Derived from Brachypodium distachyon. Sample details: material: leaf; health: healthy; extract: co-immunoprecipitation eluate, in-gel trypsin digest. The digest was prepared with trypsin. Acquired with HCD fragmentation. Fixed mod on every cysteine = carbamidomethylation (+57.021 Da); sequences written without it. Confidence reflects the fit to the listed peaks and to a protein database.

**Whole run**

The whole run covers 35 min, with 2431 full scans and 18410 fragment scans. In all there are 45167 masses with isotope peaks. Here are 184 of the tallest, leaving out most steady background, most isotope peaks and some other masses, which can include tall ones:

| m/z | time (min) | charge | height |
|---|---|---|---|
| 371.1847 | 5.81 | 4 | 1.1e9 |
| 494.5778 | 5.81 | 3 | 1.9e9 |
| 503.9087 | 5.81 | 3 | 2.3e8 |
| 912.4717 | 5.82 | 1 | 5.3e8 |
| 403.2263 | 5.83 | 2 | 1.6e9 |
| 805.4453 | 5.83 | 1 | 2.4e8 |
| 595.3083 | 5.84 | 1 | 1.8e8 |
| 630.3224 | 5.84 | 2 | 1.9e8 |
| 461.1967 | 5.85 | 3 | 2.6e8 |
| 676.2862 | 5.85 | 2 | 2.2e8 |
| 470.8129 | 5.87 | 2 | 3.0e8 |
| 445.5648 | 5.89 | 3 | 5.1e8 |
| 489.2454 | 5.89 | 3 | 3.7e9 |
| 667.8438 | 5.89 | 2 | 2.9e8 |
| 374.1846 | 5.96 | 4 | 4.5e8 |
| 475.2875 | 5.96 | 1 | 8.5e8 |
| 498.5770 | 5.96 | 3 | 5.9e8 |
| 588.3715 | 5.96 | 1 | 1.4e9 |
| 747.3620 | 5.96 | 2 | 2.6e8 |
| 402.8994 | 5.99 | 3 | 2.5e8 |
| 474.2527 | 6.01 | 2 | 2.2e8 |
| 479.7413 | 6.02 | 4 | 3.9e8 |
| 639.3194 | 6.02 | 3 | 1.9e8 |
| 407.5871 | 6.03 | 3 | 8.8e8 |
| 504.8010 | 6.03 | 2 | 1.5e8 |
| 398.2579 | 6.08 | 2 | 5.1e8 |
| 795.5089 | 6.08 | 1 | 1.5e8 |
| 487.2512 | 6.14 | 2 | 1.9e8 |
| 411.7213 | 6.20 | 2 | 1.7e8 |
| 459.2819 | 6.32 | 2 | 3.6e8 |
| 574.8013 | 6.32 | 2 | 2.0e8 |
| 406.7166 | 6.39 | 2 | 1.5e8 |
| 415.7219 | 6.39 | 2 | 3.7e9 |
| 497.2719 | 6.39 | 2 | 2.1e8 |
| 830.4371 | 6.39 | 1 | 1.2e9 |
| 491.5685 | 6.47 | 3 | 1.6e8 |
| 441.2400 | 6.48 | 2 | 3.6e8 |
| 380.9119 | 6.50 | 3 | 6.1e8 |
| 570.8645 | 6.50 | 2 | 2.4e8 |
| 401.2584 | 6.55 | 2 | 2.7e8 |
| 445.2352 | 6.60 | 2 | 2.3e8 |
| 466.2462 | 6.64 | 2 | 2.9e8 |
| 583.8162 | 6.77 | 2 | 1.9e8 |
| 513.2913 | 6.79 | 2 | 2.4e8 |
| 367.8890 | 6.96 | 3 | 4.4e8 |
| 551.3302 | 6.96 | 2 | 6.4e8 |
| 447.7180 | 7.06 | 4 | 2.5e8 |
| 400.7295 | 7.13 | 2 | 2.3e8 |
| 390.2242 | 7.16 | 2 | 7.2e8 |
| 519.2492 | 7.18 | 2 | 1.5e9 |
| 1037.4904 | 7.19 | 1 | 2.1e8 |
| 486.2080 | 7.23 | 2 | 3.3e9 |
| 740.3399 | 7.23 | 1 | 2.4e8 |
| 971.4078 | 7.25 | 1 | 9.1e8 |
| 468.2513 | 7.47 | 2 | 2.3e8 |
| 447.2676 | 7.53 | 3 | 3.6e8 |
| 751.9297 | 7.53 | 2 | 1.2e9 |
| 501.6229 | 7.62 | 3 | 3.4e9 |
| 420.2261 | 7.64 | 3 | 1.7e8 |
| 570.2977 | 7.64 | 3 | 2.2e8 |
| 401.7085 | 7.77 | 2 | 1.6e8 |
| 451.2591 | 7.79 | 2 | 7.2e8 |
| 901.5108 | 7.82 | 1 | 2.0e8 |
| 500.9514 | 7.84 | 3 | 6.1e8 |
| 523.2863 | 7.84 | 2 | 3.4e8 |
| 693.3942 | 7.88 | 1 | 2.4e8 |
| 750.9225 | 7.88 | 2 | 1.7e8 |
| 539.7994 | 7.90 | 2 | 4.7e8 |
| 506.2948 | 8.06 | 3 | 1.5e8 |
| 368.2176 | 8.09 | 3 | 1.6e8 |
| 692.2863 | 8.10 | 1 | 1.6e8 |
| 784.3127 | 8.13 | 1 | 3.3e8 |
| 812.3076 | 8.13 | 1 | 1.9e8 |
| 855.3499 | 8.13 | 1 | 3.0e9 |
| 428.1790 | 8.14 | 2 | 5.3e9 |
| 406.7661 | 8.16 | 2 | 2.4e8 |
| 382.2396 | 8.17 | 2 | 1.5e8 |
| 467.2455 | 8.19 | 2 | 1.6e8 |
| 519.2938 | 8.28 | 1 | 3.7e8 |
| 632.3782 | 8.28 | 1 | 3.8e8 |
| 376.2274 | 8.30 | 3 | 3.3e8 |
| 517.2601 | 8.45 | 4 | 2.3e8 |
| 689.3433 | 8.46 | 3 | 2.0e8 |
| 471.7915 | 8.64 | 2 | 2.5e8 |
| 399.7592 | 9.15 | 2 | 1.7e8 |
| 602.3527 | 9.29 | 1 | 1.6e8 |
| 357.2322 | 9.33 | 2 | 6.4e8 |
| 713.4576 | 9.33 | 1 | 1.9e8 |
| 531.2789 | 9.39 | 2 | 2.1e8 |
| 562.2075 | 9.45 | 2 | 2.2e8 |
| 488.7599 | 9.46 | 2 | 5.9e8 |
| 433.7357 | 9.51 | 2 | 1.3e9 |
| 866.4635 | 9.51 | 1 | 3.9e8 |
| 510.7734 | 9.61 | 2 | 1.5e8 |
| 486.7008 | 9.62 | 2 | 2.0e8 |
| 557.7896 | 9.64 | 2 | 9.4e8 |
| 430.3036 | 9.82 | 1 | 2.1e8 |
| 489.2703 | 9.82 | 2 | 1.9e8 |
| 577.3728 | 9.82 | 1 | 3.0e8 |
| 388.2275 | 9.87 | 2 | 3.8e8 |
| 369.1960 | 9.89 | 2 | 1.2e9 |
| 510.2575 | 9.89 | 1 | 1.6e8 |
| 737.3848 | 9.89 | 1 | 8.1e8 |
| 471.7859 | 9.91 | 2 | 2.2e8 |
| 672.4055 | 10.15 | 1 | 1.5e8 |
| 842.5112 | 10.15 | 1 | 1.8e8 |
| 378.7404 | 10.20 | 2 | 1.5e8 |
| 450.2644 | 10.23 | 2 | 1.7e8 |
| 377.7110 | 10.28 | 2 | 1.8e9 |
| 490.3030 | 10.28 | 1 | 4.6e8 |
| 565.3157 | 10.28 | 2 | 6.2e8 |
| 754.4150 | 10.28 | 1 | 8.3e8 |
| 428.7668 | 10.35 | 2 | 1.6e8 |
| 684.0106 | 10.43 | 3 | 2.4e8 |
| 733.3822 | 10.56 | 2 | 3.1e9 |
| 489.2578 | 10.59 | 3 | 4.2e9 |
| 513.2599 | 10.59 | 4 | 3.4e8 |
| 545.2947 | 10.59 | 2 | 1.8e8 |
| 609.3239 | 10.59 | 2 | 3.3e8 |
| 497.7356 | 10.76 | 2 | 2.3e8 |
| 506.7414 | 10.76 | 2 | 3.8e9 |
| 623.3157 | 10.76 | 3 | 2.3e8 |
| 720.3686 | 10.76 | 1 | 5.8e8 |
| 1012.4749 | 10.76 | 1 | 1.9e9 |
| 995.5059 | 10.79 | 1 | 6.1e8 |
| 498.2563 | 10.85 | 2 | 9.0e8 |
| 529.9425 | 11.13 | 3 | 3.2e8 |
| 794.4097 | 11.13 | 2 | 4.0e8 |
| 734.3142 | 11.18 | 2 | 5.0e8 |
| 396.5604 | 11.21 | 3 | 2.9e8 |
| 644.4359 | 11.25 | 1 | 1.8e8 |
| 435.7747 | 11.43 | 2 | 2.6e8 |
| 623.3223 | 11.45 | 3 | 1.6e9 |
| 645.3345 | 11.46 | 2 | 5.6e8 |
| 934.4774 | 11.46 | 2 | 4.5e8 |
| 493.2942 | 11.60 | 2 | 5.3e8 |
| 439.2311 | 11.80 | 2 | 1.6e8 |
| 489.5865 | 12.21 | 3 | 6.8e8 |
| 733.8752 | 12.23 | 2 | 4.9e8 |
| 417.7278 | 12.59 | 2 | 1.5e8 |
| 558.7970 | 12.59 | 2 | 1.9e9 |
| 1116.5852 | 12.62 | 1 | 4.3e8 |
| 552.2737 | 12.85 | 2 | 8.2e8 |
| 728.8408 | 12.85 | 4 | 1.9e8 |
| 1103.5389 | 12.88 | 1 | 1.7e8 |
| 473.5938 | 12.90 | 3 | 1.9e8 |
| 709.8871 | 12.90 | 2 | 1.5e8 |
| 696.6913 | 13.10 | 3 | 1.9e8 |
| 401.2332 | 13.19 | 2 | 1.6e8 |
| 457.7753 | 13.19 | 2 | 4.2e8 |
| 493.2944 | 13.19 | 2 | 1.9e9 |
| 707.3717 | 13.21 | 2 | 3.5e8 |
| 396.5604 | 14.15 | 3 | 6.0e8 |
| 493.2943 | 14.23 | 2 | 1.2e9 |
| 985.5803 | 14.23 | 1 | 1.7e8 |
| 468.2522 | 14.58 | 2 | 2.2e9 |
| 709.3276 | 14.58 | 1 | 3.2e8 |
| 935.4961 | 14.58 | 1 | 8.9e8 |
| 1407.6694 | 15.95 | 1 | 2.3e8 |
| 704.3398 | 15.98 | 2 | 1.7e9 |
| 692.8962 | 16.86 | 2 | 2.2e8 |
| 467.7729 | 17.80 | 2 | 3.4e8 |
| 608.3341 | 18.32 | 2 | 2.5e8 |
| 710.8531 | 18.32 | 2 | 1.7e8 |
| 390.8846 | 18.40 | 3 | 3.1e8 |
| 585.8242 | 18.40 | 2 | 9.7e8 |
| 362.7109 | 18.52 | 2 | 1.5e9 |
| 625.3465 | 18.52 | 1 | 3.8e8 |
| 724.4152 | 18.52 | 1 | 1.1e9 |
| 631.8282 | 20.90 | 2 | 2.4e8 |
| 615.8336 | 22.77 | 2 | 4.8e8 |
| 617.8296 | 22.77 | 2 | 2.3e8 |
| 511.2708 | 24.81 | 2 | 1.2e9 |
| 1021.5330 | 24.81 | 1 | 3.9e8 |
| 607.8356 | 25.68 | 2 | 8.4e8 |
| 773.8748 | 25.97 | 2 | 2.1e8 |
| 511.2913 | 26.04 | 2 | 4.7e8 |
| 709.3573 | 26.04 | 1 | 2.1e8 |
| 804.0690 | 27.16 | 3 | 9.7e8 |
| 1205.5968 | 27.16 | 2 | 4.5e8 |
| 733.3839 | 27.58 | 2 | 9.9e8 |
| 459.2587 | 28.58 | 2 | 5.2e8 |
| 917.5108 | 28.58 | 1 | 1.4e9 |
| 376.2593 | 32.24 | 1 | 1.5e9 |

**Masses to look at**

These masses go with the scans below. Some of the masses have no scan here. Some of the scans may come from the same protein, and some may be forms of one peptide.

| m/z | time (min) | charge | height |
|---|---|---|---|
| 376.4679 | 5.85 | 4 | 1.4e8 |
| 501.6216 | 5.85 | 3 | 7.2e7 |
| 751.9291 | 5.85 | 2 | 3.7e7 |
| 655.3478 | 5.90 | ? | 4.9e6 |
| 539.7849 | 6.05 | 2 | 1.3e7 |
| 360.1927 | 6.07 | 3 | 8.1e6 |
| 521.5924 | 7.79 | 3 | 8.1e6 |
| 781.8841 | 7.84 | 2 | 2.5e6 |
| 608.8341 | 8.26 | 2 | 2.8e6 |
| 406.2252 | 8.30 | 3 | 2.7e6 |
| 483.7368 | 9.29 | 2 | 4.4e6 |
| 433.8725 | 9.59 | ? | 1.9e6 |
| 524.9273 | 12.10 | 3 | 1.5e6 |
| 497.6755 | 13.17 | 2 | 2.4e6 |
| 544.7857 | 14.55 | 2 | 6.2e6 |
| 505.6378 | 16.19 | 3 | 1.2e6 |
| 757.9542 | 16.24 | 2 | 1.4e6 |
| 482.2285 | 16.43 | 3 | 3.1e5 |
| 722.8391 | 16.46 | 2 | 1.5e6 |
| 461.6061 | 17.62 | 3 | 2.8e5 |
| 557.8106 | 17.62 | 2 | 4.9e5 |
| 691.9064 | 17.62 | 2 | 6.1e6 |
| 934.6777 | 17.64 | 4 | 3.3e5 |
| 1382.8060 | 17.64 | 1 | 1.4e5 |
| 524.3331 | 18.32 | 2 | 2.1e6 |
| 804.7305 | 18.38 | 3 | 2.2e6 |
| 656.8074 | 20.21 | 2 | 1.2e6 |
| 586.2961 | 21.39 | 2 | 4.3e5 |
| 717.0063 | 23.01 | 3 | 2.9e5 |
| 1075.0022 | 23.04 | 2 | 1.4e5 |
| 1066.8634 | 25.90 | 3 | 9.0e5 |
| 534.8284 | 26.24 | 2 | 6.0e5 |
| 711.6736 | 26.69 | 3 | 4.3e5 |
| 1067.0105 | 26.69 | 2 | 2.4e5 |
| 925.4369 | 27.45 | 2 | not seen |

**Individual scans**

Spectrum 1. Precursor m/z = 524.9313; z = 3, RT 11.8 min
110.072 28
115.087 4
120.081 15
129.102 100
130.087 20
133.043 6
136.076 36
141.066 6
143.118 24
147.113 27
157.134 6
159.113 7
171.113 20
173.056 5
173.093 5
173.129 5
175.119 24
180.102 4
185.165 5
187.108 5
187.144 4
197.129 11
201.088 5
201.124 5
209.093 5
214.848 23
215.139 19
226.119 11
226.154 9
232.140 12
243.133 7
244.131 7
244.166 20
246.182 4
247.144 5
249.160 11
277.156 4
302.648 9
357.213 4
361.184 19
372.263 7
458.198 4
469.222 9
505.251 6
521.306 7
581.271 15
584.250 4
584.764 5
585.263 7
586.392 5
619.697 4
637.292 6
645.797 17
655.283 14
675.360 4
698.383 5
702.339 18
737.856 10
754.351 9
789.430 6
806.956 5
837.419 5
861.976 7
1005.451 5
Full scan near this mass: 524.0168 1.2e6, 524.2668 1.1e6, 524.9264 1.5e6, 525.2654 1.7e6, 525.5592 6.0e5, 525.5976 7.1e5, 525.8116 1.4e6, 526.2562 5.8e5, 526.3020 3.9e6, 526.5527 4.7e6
Candidate: KYIYGGHVADYMR (90%)
Protein: Large ribosomal subunit protein uL18 C-terminal eukaryotes domain-containing protein (LOC100833119, I1IKC7)
Annotation:
y1	175.119
y3	469.222
y4	584.250
y5	655.283
y6	754.351
y9	1005.451
y10++	584.764
immonium H	110.072
immonium Y	136.076
y10++ M+1	585.263

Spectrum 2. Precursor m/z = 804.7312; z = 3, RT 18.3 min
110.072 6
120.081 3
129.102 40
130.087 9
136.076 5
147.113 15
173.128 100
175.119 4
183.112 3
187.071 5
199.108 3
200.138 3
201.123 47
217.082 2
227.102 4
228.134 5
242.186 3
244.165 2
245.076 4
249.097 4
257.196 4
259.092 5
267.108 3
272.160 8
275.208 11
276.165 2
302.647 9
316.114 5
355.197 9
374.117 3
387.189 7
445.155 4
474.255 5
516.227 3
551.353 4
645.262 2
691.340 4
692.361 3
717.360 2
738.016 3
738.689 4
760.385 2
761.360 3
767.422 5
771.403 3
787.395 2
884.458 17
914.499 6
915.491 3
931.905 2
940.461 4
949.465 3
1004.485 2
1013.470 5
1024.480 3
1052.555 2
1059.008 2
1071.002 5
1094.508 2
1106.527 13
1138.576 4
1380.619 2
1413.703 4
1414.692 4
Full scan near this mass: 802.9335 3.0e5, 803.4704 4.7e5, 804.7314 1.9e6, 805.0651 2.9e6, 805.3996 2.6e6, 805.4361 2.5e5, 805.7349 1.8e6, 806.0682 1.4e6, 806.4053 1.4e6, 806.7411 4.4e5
Candidate: SLADEEPEKFQSHFSEYIKK (99%)
Protein: Large ribosomal subunit protein uL18 C-terminal eukaryotes domain-containing protein (LOC100833119, I1IKC7)
Annotation:
y1	147.113
y2	275.208
y4	551.353
y6	767.422
y7	914.499
y9	1138.576
y11	1413.703
y12++	771.403
y14++	884.458
y17++	1071.002
y18++	1106.527
y18+++	738.016
b2	201.123
b3	272.160
b4	387.189
b5	516.227
b6	645.262
y1-H2O	129.102
y1-NH3	130.087
y2-H2O	257.196
y15-NH3++	940.461
y16-H2O++	1004.485
b2-H2O	183.112
a2	173.128
a3	244.165
int AD	187.071
int EP-CO	199.108
int SE	217.082
int EP	227.102
int IK	242.186
int DE	245.076
int EE	259.092
int ADE	316.114
int PEK	355.197
int DEE	374.117
int ADEE	445.155
immonium H	110.072
immonium F	120.081
immonium Y	136.076

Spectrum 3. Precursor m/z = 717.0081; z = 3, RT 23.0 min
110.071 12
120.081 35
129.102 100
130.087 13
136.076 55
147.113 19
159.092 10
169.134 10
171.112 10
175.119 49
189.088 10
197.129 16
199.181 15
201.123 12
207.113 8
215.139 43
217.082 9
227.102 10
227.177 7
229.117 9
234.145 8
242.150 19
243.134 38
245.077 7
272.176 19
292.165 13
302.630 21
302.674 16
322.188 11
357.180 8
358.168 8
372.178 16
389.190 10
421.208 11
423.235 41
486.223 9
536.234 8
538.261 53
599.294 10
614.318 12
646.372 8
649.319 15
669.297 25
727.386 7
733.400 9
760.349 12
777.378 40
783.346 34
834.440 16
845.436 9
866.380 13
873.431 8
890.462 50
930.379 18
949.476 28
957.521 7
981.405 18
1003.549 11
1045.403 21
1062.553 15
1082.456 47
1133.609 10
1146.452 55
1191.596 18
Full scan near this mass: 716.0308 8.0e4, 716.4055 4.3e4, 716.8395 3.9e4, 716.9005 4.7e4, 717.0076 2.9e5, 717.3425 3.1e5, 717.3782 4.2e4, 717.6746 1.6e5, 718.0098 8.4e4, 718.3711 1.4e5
Candidate: YKEDLQLITDM[+15.9949]NMDTFR (99%)
Protein: Beta-glucosidase (LOC100822045, I1I8G4)
Annotation:
y1	175.119
y2	322.188
y3	423.235
y4	538.261
y5	669.297
y6	783.346
y7	930.379
y8	1045.403
y9	1146.452
b2	292.165
b3	421.208
b4	536.234
b5	649.319
b6	777.378
b6++	389.190
b7	890.462
b8	1003.549
y7-CH4SO	866.380
y8-CH4SO	981.405
y9-CH4SO	1082.456
b6-NH3	760.349
b7-NH3	873.431
int TD-CO	189.088
int IT-H2O	197.129
int LI-CO	199.181
int DL-CO	201.123
int IT	215.139
int TD	217.082
int LI	227.177
int DL	229.117
int LQ	242.150
int ED	245.077
int DLQ	357.180
immonium F	120.081
immonium Y	136.076

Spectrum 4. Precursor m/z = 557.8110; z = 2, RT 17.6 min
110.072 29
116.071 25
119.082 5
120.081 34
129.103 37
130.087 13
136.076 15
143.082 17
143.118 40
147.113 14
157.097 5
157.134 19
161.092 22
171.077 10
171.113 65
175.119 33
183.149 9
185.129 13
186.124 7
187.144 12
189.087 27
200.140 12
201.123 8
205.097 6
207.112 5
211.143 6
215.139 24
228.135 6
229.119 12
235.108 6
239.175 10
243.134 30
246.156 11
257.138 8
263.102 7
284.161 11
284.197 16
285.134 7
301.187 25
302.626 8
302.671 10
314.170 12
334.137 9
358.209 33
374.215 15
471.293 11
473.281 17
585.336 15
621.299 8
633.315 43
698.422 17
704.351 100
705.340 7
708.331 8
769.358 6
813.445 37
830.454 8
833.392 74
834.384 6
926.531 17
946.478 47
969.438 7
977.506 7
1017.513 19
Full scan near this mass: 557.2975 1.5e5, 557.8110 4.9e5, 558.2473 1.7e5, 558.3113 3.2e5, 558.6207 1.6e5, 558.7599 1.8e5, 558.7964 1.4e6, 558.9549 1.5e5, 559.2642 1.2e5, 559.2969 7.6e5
Candidate: STIDLNLGPGK (99%)
Protein: Tyrosinase copper-binding domain-containing protein (LOC100846615, I1I0X8)
Annotation:
y1	147.113
y3	301.187
y4	358.209
y5	471.293
y6	585.336
y7	698.422
y8	813.445
y9	926.531
b2	189.087
y1-H2O	129.103
y1-NH3	130.087
y2-H2O	186.124
b2-H2O	171.077
b3-H2O	284.161
a2	161.092
Further peaks fit a co-eluting peptide: VALEACVQAR/2 at m/z 558.80, with b2 171.113, y1 175.119, y2 246.156, b3 284.197, y3 374.215, y4 473.281, y5 633.315, y6 704.351, y7 833.392, y8 946.478, y9 1017.513

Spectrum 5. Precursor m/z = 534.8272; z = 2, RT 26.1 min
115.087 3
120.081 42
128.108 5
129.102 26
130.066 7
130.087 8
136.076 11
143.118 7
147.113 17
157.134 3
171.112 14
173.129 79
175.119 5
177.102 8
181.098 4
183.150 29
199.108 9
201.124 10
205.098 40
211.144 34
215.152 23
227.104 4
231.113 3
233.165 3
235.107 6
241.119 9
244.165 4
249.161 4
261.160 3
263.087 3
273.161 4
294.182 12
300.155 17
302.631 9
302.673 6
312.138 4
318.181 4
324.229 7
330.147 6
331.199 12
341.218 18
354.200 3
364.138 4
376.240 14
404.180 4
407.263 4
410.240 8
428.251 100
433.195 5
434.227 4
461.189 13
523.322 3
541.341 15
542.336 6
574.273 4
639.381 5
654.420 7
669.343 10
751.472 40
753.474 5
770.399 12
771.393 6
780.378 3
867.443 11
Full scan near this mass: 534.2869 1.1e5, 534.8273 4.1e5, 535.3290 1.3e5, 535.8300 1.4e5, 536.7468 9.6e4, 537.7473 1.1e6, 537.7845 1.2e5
Candidate: FGLPLLPPSK (99%)
Protein: Esterase (LOC100843674, I1HZ92)
Annotation:
y1	147.113
y3	331.199
y4	428.251
y5	541.341
y6	654.420
y7	751.472
y7++	376.240
b2	205.098
b3	318.181
y1-H2O	129.102
y1-NH3	130.087
y4-H2O	410.240
y5-H2O	523.322
a2	177.102
int LPL	324.229
immonium F	120.081

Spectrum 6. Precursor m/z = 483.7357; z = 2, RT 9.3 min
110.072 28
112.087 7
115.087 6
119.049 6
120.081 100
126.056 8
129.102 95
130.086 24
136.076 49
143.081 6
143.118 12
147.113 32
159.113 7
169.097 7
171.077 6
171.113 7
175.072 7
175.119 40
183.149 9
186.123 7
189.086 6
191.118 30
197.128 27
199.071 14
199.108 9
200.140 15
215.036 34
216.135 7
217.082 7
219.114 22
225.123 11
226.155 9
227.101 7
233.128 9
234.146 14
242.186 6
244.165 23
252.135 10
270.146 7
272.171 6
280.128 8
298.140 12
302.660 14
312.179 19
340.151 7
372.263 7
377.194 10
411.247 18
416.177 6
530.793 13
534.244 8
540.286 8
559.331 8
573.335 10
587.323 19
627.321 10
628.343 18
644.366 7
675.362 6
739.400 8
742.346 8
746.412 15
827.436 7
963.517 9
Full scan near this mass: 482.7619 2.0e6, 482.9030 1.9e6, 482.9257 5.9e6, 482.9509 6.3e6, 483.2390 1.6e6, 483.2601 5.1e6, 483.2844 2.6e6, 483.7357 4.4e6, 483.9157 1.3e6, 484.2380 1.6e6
Candidate: [-17.0265]-QLDSEVHR (99%)
Protein: a variant or close relative of Large ribosomal subunit protein uL18 C-terminal eukaryotes domain-containing protein (LOC100833119, I1IKC7)
Annotation:
y1	175.119
y2	312.179
y3	411.247
y4	540.286
y5	627.321
y6	742.346
b2	225.123
b3	340.151
a2	197.128
immonium H	110.072
immonium R-NH3	112.087

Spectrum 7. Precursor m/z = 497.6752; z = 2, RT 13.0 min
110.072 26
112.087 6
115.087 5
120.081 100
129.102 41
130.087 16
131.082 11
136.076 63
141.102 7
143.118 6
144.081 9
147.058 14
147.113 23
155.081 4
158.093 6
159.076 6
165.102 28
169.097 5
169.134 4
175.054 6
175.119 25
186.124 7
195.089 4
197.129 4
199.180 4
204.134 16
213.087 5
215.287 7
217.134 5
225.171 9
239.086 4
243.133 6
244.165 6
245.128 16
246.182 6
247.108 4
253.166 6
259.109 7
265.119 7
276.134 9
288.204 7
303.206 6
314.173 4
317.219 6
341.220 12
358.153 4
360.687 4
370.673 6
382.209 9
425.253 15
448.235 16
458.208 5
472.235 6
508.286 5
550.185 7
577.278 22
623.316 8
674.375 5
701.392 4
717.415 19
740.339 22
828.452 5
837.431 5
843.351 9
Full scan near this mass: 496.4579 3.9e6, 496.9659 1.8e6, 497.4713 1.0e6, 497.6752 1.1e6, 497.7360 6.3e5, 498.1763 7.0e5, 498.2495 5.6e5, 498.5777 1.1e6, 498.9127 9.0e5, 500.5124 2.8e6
Candidate: unknown

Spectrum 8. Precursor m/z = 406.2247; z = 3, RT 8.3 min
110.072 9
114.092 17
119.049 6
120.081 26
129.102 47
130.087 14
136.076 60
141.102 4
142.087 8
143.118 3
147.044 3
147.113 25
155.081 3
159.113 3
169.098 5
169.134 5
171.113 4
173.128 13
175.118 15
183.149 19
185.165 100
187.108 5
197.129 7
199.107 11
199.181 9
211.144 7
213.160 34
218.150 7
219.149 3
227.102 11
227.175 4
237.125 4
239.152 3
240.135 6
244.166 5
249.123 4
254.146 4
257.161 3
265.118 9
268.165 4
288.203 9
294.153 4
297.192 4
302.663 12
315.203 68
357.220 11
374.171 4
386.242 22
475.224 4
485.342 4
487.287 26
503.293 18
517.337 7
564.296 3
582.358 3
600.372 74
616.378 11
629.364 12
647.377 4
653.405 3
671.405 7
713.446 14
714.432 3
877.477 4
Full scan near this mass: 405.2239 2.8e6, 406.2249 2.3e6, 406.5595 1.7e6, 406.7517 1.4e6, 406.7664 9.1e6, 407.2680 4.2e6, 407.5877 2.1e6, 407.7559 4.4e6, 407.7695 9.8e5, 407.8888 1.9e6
Candidate: LPEFTPEQKK (55%)
Protein: Beta-glucosidase (LOC100822045, I1I8G4), if the peptide is right
Annotation:
y1	147.113
y5	629.364
y7	877.477
b2	211.144
y1-H2O	129.102
y1-NH3	130.087
y3-NH3	386.242
a2	183.149
immonium F	120.081

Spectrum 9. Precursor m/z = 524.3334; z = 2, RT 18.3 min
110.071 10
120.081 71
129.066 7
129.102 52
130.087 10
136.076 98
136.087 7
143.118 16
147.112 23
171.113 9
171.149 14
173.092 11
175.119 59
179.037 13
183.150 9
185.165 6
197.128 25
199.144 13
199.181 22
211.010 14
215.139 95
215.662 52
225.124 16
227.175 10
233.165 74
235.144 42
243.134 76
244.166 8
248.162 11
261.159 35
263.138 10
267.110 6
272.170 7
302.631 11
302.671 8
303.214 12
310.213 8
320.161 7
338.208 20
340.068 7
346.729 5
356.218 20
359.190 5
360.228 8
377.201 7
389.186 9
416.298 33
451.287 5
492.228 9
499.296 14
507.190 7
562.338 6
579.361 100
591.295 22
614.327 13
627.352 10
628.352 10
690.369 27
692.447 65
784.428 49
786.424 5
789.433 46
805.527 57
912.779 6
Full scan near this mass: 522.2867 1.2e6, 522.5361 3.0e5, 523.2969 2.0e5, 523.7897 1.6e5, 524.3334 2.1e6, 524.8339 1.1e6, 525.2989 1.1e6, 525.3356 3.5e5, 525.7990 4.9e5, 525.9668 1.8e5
Candidate: ELLLYIKR (95%)
Protein: Beta-glucosidase (LOC100822045, I1I8G4)
Annotation:
y1	175.119
y2	303.214
y3	416.298
y4	579.361
y5	692.447
y5++	346.729
y6	805.527
b2	243.134
b3	356.218
y4-NH3	562.338
b2-H2O	225.124
b3-H2O	338.208
b4-H2O	451.287
a2	215.139
int LL-CO	199.181
int LL	227.175
immonium Y	136.076
Further peaks fit a co-eluting peptide: FIVVVDETK/2 at m/z 525.30, with y1 147.112, y2 248.162, b2 261.159, b3 360.228, y3 377.201, y4 492.228, y5 591.295, y6 690.369, y7 789.433

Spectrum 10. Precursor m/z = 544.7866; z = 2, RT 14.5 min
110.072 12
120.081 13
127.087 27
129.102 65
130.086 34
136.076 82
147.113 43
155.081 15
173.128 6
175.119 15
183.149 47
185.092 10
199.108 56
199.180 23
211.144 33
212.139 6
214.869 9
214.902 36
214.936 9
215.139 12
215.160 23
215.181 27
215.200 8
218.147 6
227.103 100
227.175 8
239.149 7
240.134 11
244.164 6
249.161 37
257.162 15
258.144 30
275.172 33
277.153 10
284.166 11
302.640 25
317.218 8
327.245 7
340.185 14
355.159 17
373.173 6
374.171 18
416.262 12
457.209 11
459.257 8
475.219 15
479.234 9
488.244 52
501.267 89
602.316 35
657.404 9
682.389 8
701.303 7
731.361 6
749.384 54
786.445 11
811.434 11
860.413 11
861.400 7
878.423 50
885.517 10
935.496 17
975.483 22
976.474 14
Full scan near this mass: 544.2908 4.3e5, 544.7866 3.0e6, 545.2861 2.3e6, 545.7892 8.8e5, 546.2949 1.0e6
Candidate: LPEFTPEQK (99%)
Protein: Beta-glucosidase (LOC100822045, I1I8G4)
Annotation:
y1	147.113
y2	275.172
y4	501.267
y5	602.316
y6	749.384
y7	878.423
y8	975.483
y8++	488.244
b2	211.144
b3	340.185
y1-H2O	129.102
y1-NH3	130.086
y2-H2O	257.162
y2-NH3	258.144
y7-H2O	860.413
y7-NH3	861.400
y8-H2O++	479.234
a2	183.149
int TP	199.108
int PE	227.103
int PEQ	355.159
int PEF	374.171
int PEFT	475.219
immonium F	120.081

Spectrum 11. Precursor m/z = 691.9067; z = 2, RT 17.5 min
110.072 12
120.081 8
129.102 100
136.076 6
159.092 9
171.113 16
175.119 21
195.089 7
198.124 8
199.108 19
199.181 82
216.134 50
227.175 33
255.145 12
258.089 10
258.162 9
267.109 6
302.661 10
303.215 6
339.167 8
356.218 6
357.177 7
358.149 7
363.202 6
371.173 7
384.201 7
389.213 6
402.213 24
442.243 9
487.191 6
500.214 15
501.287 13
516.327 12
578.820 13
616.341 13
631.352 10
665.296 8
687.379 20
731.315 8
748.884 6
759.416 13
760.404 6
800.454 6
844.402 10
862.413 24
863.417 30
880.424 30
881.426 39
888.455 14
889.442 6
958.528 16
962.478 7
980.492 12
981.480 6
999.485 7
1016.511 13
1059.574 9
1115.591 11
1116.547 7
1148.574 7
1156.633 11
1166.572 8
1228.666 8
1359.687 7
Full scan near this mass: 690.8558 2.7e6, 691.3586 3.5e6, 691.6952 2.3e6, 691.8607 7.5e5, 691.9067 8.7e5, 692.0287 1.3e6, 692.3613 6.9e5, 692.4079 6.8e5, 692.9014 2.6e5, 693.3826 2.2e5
Candidate: ILPTGTIAGGINQK (99%)
Protein: Beta-glucosidase (LOC100822045, I1I8G4)
Annotation:
y3	389.213
y6	616.341
y7	687.379
y10	958.528
y11	1059.574
y12	1156.633
y12++	578.820
b2	227.175
y1-H2O	129.102
a2	199.181
int PTGT	357.177
Further peaks fit a co-eluting peptide: LLEYGHMLVQEQDNVKR/3 at m/z 691.36, with y1 175.119, y2 303.215, b3 356.218, y4 516.327, y5 631.352, y6 759.416, b7 844.402, y7 888.455, y8 1016.511, y10 1228.666

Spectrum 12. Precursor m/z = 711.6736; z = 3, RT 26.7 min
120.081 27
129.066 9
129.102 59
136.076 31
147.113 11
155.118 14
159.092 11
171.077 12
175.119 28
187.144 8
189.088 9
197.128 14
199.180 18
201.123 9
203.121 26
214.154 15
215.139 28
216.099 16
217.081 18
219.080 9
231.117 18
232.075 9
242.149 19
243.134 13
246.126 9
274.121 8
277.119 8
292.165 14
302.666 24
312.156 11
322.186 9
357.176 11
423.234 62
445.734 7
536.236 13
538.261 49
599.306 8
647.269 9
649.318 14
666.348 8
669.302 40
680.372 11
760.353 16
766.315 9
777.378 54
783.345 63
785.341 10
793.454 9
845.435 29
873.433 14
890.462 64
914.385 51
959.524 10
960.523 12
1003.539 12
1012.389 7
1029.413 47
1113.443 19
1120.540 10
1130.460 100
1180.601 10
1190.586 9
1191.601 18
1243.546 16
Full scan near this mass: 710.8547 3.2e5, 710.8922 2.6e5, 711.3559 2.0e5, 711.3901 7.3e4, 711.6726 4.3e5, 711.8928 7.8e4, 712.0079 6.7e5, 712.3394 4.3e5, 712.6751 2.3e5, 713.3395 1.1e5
Compared with scan 3, this peptide measures about 16.00 Da lighter. Shared peaks include that scan's b7, b8, y1, y2, y3, y4, y5 and y6. Shifted by that mass: scan 3's y7 to 914.385, y8 to 1029.413, y9 to 1130.460.
Candidate: YKEDLQLITDMNMDTFR (99%)
Protein: Beta-glucosidase (LOC100822045, I1I8G4)
Annotation:
y1	175.119
y2	322.186
y3	423.234
y4	538.261
y5	669.302
y6	783.345
y7	914.385
y8	1029.413
y9	1130.460
y10	1243.546
b2	292.165
b4	536.236
b5	649.318
b6	777.378
b7	890.462
b7++	445.734
b8	1003.539
y6-NH3	766.315
y8-NH3	1012.389
y9-NH3	1113.443
b6-NH3	760.353
b7-NH3	873.433
int IT-CO	187.144
int TD-CO	189.088
int IT-H2O	197.128
int LQ-CO	214.154
int IT	215.139
int TD	217.081
int LQ	242.149
int DLQ	357.176
immonium F	120.081
immonium Y	136.076

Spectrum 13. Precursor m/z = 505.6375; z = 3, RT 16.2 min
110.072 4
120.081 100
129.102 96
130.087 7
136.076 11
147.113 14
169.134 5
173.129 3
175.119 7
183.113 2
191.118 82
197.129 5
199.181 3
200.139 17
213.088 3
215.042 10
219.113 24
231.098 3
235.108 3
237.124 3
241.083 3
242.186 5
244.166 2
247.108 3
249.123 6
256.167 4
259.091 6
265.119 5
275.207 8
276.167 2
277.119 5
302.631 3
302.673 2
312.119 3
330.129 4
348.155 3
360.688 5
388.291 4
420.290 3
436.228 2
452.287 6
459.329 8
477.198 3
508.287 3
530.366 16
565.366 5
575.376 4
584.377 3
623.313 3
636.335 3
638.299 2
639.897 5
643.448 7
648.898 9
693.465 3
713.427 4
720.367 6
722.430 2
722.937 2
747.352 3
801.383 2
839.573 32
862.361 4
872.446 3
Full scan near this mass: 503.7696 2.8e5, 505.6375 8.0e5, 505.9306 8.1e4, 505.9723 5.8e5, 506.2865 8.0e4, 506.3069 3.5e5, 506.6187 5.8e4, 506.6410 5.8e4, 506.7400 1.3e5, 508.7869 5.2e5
Candidate: AFEEAKPVIAALKK (99%)
Protein: Dienelactone hydrolase domain-containing protein (LOC100844464, I1HJN3)
Annotation:
y1	147.113
y2	275.207
y3	388.291
y4	459.329
y5	530.366
y6	643.448
y8	839.573
y8++	420.290
y11++	584.377
y12++	648.898
y13++	722.430
b2	219.113
b3	348.155
b4	477.198
b8	872.446
y1-H2O	129.102
y1-NH3	130.087
y11-H2O++	575.376
y12-H2O++	639.897
y13-H2O++	713.427
a2	191.118
int PV-CO	169.134
int PV	197.129
int AK	200.139
int EE-CO	231.098
int EE-H2O	241.083
int LK	242.186
int FE-CO	249.123
int IAA	256.167
int EE	259.091
int FE	277.119
int EEA-H2O	312.119
int EEA	330.129
int PVIAA	452.287
immonium F	120.081
y13++ M+1	722.937

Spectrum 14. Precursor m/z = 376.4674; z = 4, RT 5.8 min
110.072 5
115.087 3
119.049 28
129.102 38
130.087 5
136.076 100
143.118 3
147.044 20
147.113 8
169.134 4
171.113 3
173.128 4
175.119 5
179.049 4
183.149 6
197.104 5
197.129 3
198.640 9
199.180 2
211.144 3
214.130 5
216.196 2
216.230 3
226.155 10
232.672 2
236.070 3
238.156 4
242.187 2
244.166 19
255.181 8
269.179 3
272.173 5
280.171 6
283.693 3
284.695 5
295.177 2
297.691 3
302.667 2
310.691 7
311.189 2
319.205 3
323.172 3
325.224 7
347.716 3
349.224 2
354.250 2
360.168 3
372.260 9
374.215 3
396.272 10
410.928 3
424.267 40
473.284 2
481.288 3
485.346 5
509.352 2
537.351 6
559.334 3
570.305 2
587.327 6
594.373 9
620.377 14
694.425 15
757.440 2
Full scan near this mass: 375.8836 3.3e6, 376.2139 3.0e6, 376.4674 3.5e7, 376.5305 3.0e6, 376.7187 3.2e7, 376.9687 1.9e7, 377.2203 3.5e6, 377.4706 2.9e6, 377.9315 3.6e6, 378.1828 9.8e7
Candidate: YGRPLLGCTIKPK (90%)
Protein: Ribulose bisphosphate carboxylase large chain (rbcL, B3TN59)
Annotation:
y1	147.113
y2	244.166
y3	372.260
y4	485.346
b5	587.327
b7	757.440
y1-H2O	129.102
y1-NH3	130.087
y2-H2O	226.155
y3-H2O	354.250
y5-H2O++	284.695
b3-NH3	360.168
b5-NH3	570.305
a5	559.334
int GRPL	424.267
immonium Y	136.076

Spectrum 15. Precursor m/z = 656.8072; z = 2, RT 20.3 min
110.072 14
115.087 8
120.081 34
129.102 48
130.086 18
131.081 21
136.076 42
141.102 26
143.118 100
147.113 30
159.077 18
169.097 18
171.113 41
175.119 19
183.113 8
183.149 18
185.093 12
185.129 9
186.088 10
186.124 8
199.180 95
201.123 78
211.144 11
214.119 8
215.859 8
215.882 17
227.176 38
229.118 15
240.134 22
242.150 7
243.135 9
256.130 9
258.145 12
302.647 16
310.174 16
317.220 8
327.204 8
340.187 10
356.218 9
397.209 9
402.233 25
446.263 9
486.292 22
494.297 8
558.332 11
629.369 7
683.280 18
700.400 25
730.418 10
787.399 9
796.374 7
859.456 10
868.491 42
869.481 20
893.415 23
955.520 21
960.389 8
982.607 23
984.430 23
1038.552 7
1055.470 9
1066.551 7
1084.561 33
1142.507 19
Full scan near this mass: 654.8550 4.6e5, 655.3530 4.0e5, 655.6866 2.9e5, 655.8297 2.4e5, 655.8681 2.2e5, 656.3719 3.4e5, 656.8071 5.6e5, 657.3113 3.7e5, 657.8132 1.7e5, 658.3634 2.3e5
Candidate: GISADDMEALYK (99%)
Protein: Large ribosomal subunit protein uL18 C-terminal eukaryotes domain-containing protein (LOC100833119, I1IKC7)
Annotation:
y1	147.113
y2	310.174
y4	494.297
y8	984.430
y9	1055.470
y10	1142.507
b2	171.113
b3	258.145
y1-H2O	129.102
y1-NH3	130.086
b3-H2O	240.134
a2	143.118
immonium Y	136.076

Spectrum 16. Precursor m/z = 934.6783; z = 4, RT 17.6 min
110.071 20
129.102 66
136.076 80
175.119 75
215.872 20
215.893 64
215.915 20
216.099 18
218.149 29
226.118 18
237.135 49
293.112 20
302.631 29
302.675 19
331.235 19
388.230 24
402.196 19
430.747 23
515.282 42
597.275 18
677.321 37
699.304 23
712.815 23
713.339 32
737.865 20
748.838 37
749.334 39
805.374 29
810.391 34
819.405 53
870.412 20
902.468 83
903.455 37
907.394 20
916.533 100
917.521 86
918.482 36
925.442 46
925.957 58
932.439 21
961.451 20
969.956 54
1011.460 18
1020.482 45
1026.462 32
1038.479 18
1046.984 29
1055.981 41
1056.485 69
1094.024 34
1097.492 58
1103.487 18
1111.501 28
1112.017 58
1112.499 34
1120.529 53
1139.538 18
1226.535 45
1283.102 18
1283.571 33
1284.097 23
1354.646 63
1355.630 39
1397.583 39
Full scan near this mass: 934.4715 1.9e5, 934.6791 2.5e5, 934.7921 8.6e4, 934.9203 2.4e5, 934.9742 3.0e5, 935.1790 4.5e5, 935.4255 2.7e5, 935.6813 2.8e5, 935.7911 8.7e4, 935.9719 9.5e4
Candidate: YRELDQEYEGNVEATGEDYSVEPSDERRPFR (90%)
Protein: Large ribosomal subunit protein uL18 C-terminal eukaryotes domain-containing protein (LOC100833119, I1IKC7)
Annotation:
y1	175.119
y6++	430.747
y12++	737.865
y13++	819.405
y16++	969.956
y17++	1020.482
y18++	1055.981
y19++	1120.529
b5	677.321
b6	805.374
b8	1097.492
b9	1226.535
b10	1283.571
b11	1397.583
b11++	699.304
b12++	748.838
y13-H2O++	810.391
y15-H2O++	932.439
y16-NH3++	961.451
y17-H2O++	1011.460
y18-H2O++	1046.984
y19-H2O++	1111.501
y19-NH3++	1112.017
immonium Y	136.076
b12++ M+1	749.334
y18++ M+1	1056.485

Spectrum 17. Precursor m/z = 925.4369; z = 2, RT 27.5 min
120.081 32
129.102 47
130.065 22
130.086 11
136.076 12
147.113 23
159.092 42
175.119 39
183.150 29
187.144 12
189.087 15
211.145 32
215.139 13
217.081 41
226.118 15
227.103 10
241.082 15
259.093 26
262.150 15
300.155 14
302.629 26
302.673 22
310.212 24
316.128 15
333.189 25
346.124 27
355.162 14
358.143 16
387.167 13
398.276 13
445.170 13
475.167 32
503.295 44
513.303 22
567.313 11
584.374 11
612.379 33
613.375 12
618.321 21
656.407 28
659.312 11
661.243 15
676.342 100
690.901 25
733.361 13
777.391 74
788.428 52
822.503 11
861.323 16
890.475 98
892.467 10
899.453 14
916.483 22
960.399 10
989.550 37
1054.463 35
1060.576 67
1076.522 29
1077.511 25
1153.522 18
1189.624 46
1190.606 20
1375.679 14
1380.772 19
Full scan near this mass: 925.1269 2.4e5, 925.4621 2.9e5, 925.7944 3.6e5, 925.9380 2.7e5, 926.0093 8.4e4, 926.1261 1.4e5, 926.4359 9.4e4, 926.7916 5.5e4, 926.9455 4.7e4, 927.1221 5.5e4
Candidate: SEEEWEAVLTPEQFR (99%)
Protein: Peptide-methionine (R)-S-oxide reductase (LOC100822538, I1HJK4)
Annotation:
y1	175.119
y5	676.342
y6	777.391
y7	890.475
y8	989.550
y9	1060.576
y10	1189.624
y11	1375.679
b2	217.081
b3	346.124
b4	475.167
b5	661.243
b7	861.323
b8	960.399
y5-NH3	659.312
a2	189.087
int LT-CO	187.144
int LT	215.139
int PE	227.103
int EE-H2O	241.082
int EE	259.093
int EAV	300.155
int EW	316.128
int PEQ	355.162
int WEA	387.167
int EEW	445.170
immonium F	120.081
immonium W	159.092
Further peaks fit a co-eluting peptide: VDKGLVPLVGSNDESWCQGLDGLASR/3 at m/z 924.80, with y2 262.150, y3 333.189, y5 503.295, b5 513.303, y6 618.321, y8 788.428, b8 822.503, y9 916.483

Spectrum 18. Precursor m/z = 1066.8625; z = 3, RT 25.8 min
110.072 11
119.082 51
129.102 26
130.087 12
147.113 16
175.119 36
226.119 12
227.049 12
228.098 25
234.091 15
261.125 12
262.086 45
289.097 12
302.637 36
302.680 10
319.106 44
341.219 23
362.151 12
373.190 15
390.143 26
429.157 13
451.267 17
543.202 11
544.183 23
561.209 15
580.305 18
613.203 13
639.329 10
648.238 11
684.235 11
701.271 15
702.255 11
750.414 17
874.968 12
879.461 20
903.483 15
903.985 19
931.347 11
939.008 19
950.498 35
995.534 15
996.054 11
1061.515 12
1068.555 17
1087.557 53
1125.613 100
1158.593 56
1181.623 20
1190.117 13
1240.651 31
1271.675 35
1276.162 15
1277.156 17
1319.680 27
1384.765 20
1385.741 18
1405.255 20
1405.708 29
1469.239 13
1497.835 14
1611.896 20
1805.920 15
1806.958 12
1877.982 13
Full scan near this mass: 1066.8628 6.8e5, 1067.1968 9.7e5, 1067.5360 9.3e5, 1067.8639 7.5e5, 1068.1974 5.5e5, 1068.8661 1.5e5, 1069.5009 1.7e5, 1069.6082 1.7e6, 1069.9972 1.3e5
Candidate: TCGAGNSATEPYIAGHNLLLAHAEAVELYR (99%)
Protein: Beta-glucosidase (LOC100822045, I1I8G4)
Annotation:
y1	175.119
y3	451.267
y4	580.305
y6	750.414
y7	879.461
y8	950.498
y9	1087.557
y10	1158.593
y11	1271.675
y12	1384.765
y13	1497.835
y14	1611.896
y15++	874.968
y16++	903.483
y17++	939.008
y18++	995.534
y20++	1125.613
y21++	1190.117
y22++	1240.651
y23++	1276.162
y24++	1319.680
y28++	1469.239
b2	262.086
b3	319.106
b4	390.143
b6	561.209
b7	648.238
y19-NH3++	1068.555
y21-NH3++	1181.623
b5-H2O	429.157
b6-H2O	543.202
b6-NH3	544.183
b8-H2O	701.271
b8-NH3	702.255
b10-H2O	931.347
a2	234.091
a4	362.151
int PY	261.125
int CGA	289.097
int NLL	341.219
int PYIAGH	639.329
immonium H	110.072
y16++ M+1	903.985

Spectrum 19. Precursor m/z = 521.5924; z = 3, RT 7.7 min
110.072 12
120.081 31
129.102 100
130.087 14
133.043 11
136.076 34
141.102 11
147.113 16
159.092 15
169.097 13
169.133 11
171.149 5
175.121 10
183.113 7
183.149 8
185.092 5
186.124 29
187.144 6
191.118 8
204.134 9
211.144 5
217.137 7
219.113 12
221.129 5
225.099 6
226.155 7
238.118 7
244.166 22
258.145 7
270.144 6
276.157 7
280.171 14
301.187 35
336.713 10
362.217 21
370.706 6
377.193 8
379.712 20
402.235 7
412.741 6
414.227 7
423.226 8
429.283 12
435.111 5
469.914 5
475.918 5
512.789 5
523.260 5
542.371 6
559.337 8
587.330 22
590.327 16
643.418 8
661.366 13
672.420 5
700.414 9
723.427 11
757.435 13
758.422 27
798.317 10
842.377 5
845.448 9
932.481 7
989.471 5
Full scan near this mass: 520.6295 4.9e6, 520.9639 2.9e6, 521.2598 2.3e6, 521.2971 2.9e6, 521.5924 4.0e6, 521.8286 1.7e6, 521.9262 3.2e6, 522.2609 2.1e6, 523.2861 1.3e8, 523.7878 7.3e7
Candidate: GKTTWDTFSHTPGK (90%)
Protein: Beta-glucosidase (LOC100822045, I1I8G4)
Annotation:
y1	147.113
y2	204.134
y3	301.187
y4	402.235
y9	989.471
b2	186.124
y1-H2O	129.102
y1-NH3	130.087
b2-NH3	169.097
b3-NH3	270.144
immonium H	110.072
immonium F	120.081
immonium W	159.092

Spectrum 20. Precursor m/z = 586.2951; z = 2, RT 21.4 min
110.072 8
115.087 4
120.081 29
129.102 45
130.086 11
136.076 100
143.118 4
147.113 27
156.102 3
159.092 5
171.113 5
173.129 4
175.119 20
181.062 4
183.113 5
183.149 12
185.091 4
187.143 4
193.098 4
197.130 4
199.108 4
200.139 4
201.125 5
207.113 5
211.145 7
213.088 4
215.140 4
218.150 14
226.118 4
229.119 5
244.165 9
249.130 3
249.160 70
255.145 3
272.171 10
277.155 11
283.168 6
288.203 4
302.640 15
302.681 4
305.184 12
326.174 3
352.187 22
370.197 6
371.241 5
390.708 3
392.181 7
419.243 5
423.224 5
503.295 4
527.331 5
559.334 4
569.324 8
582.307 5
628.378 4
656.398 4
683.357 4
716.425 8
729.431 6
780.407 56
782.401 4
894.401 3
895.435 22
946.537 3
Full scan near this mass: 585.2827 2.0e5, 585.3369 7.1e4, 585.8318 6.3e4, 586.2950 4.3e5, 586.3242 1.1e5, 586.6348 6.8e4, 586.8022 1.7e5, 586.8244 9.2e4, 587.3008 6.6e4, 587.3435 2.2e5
Candidate: YIDPTYMIR (98%)
Protein: ATP-dependent 6-phosphofructokinase (LOC100839985, I1H114)
Annotation:
y1	175.119
y2	288.203
y3	419.243
y4	582.307
y5	683.357
y6	780.407
y6++	390.708
y7	895.435
b2	277.155
b3	392.181
a2	249.160
int PT-CO	171.113
int DP-CO	185.091
int PT	199.108
int ID-CO	201.125
int DP	213.088
int ID	229.119
int IDP	326.174
immonium Y	136.076

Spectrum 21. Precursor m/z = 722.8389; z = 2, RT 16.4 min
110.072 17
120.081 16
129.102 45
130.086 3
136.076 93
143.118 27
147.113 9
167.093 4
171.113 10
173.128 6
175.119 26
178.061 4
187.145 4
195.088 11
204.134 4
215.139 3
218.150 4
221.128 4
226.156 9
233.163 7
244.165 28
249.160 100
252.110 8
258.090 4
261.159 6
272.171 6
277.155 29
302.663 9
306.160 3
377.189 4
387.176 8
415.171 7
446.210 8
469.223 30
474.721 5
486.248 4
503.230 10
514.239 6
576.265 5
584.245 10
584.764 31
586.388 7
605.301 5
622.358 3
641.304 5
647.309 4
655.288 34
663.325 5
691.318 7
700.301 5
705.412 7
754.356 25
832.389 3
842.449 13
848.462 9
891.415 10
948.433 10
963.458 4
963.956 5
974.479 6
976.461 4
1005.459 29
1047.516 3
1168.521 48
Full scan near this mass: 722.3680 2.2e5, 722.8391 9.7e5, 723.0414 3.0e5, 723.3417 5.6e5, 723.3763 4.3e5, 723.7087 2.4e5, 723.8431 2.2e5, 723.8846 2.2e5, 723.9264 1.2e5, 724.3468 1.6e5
Compared with scan 1, this peptide measures about 128.11 Da lighter. The peaks in common include scan 1's y1, y3, y4, y5, y6, y9 and y10++.
Candidate: YIYGGHVADYMR (99%)
Protein: Large ribosomal subunit protein uL18 C-terminal eukaryotes domain-containing protein (LOC100833119, I1IKC7)
Annotation:
y1	175.119
y2	306.160
y3	469.223
y4	584.245
y5	655.288
y6	754.356
y7	891.415
y7++	446.210
y8	948.433
y8++	474.721
y9	1005.459
y9++	503.230
y10	1168.521
y10++	584.764
y11++	641.304
b2	277.155
b6	691.318
b9	976.461
a2	249.160
a6	663.325
int VA-CO	143.118
int GH-CO	167.093
int VA	171.113
int GH	195.088
int GGH	252.110
int YGGH	415.171
immonium H	110.072
immonium Y	136.076

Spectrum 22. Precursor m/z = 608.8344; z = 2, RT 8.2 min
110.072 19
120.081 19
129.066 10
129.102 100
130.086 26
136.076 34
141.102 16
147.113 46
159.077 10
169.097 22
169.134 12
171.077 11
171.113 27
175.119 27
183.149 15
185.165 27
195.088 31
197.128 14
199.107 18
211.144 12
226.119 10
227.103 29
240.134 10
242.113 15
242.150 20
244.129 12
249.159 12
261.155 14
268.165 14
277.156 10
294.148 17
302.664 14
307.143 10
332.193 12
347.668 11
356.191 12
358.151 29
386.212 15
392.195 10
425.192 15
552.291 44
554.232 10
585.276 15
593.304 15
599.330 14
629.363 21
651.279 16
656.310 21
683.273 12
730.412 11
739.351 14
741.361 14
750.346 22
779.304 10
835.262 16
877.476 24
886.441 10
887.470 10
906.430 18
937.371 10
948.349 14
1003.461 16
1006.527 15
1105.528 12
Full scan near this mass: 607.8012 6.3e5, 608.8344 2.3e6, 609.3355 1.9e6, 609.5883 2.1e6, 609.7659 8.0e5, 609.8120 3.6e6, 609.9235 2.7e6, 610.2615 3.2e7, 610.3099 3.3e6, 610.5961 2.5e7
Relative to scan 10, this peptide measures about 128.10 Da heavier. Shared peaks include that scan's b2 and y1. Shifted by that mass, divided by the ion's charge: scan 10's y4 to 629.363 (y5 here), y5 to 730.412 (y6 here), y6 to 877.476 (y7 here), y7 to 1006.527 (y8 here), y8++ to 552.291 (y9++ here).
Candidate: LPEFTPEQKK (95%)
Protein: Beta-glucosidase (LOC100822045, I1I8G4)
Annotation:
y1	147.113
y5	629.363
y6	730.412
y7	877.476
y8	1006.527
y9++	552.291
b2	211.144
y1-H2O	129.102
y1-NH3	130.086
a2	183.149
immonium F	120.081

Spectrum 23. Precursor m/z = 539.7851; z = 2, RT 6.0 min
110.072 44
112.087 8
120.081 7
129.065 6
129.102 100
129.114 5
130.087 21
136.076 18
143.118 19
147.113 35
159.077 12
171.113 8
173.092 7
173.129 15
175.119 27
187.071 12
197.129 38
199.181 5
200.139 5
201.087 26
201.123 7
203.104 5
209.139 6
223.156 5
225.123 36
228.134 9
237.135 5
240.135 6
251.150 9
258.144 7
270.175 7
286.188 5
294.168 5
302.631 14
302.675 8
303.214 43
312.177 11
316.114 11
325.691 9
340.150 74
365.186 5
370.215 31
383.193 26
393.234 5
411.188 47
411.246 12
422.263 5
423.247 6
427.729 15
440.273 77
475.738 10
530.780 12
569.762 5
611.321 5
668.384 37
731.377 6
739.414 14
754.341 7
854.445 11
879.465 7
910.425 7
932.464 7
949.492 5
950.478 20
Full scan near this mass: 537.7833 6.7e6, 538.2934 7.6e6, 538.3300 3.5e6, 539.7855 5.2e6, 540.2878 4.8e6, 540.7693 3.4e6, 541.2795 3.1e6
Candidate: [-17.0265]-QLDAEVHRK (99%)
Protein: Large ribosomal subunit protein uL18 C-terminal eukaryotes domain-containing protein (LOC100833119, I1IKC7)
Annotation:
y1	147.113
y2	303.214
y3	440.273
y4++	270.175
y5	668.384
y6	739.414
y6++	370.215
y7	854.445
y7++	427.729
b2	225.123
b3	340.150
b4	411.188
b8	932.464
y1-H2O	129.102
y1-NH3	130.087
y2-NH3	286.188
y3-H2O	422.263
y3-NH3	423.247
y5-H2O++	325.691
a2	197.129
a4	383.193
p-H2O++	530.780
int DA-CO	159.077
int AE-CO	173.092
int DA	187.071
int AE	201.087
int VH-CO	209.139
int VH	237.135
int HR	294.168
int DAE	316.114
int VHR	393.234
immonium H	110.072
immonium R-NH3	112.087
immonium R	129.114

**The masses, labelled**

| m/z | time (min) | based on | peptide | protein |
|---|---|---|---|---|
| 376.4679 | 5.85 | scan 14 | YGRPLLGCTIKPK | rbcL |
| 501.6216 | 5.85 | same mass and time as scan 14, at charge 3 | YGRPLLGCTIKPK | rbcL |
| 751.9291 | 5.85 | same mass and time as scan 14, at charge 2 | YGRPLLGCTIKPK | rbcL |
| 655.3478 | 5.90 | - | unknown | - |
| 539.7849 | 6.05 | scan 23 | [-17.0265]-QLDAEVHRK | Large ribosomal subunit protein uL18 C-terminal eukaryotes domain-containing protein (I1IKC7) |
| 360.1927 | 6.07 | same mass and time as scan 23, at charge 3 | [-17.0265]-QLDAEVHRK | Large ribosomal subunit protein uL18 C-terminal eukaryotes domain-containing protein (I1IKC7) |
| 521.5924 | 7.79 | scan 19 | GKTTWDTFSHTPGK | Beta-glucosidase (I1I8G4) |
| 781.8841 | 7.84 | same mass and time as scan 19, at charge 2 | GKTTWDTFSHTPGK | Beta-glucosidase (I1I8G4) |
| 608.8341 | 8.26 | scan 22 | LPEFTPEQKK | Beta-glucosidase (I1I8G4) |
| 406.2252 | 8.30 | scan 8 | LPEFTPEQKK (uncertain) | Beta-glucosidase (I1I8G4), if the peptide is right |
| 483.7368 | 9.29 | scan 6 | [-17.0265]-QLDSEVHR | a variant or close relative of Large ribosomal subunit protein uL18 C-terminal eukaryotes domain-containing protein (I1IKC7) |
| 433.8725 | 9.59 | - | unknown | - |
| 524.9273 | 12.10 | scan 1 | KYIYGGHVADYMR | Large ribosomal subunit protein uL18 C-terminal eukaryotes domain-containing protein (I1IKC7) |
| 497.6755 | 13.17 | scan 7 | unknown | - |
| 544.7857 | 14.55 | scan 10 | LPEFTPEQK | Beta-glucosidase (I1I8G4) |
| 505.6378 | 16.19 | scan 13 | AFEEAKPVIAALKK | Dienelactone hydrolase domain-containing protein (I1HJN3) |
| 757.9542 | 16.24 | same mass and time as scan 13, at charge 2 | AFEEAKPVIAALKK | Dienelactone hydrolase domain-containing protein (I1HJN3) |
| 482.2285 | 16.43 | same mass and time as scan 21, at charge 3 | YIYGGHVADYMR | Large ribosomal subunit protein uL18 C-terminal eukaryotes domain-containing protein (I1IKC7) |
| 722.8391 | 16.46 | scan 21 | YIYGGHVADYMR | Large ribosomal subunit protein uL18 C-terminal eukaryotes domain-containing protein (I1IKC7) |
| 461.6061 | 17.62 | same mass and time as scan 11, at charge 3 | ILPTGTIAGGINQK | Beta-glucosidase (I1I8G4) |
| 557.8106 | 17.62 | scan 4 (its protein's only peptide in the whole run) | STIDLNLGPGK | Tyrosinase copper-binding domain-containing protein (I1I0X8) (rests on one peptide) |
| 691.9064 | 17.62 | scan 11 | ILPTGTIAGGINQK | Beta-glucosidase (I1I8G4) |
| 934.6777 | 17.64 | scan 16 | YRELDQEYEGNVEATGEDYSVEPSDERRPFR | Large ribosomal subunit protein uL18 C-terminal eukaryotes domain-containing protein (I1IKC7) |
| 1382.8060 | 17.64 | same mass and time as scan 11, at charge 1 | ILPTGTIAGGINQK | Beta-glucosidase (I1I8G4) |
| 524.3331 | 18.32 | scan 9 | ELLLYIKR | Beta-glucosidase (I1I8G4) |
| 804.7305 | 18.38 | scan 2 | SLADEEPEKFQSHFSEYIKK | Large ribosomal subunit protein uL18 C-terminal eukaryotes domain-containing protein (I1IKC7) |
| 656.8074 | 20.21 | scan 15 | GISADDMEALYK | Large ribosomal subunit protein uL18 C-terminal eukaryotes domain-containing protein (I1IKC7) |
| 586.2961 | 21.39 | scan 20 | YIDPTYMIR | ATP-dependent 6-phosphofructokinase (I1H114) |
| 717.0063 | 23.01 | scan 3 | YKEDLQLITDM[+15.9949]NMDTFR | Beta-glucosidase (I1I8G4) |
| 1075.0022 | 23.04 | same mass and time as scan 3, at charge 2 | YKEDLQLITDM[+15.9949]NMDTFR | Beta-glucosidase (I1I8G4) |
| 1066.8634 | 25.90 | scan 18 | TCGAGNSATEPYIAGHNLLLAHAEAVELYR | Beta-glucosidase (I1I8G4) |
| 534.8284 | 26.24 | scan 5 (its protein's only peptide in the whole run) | FGLPLLPPSK | Esterase (I1HZ92) (rests on one peptide) |
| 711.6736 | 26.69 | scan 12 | YKEDLQLITDMNMDTFR | Beta-glucosidase (I1I8G4) |
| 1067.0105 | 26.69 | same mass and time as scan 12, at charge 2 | YKEDLQLITDMNMDTFR | Beta-glucosidase (I1I8G4) |
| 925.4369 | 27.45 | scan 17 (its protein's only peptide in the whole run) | SEEEWEAVLTPEQFR | Peptide-methionine (R)-S-oxide reductase (I1HJK4) (rests on one peptide) |

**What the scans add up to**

- Scans 1, 2, 6, 15, 16, 21 and 23: 7 peptides of Large ribosomal subunit protein uL18 C-terminal eukaryotes domain-containing protein (LOC100833119, I1IKC7) or of its close relatives.
- Scans 3, 9, 10, 11, 12, 18, 19 and 22: 7 peptides of Beta-glucosidase (LOC100822045, I1I8G4). These scans cover residues 61-74, 91-107, 115-128, 225-254, 320-329 and 396-403 of its 508 residues. Scan 8 may belong here too.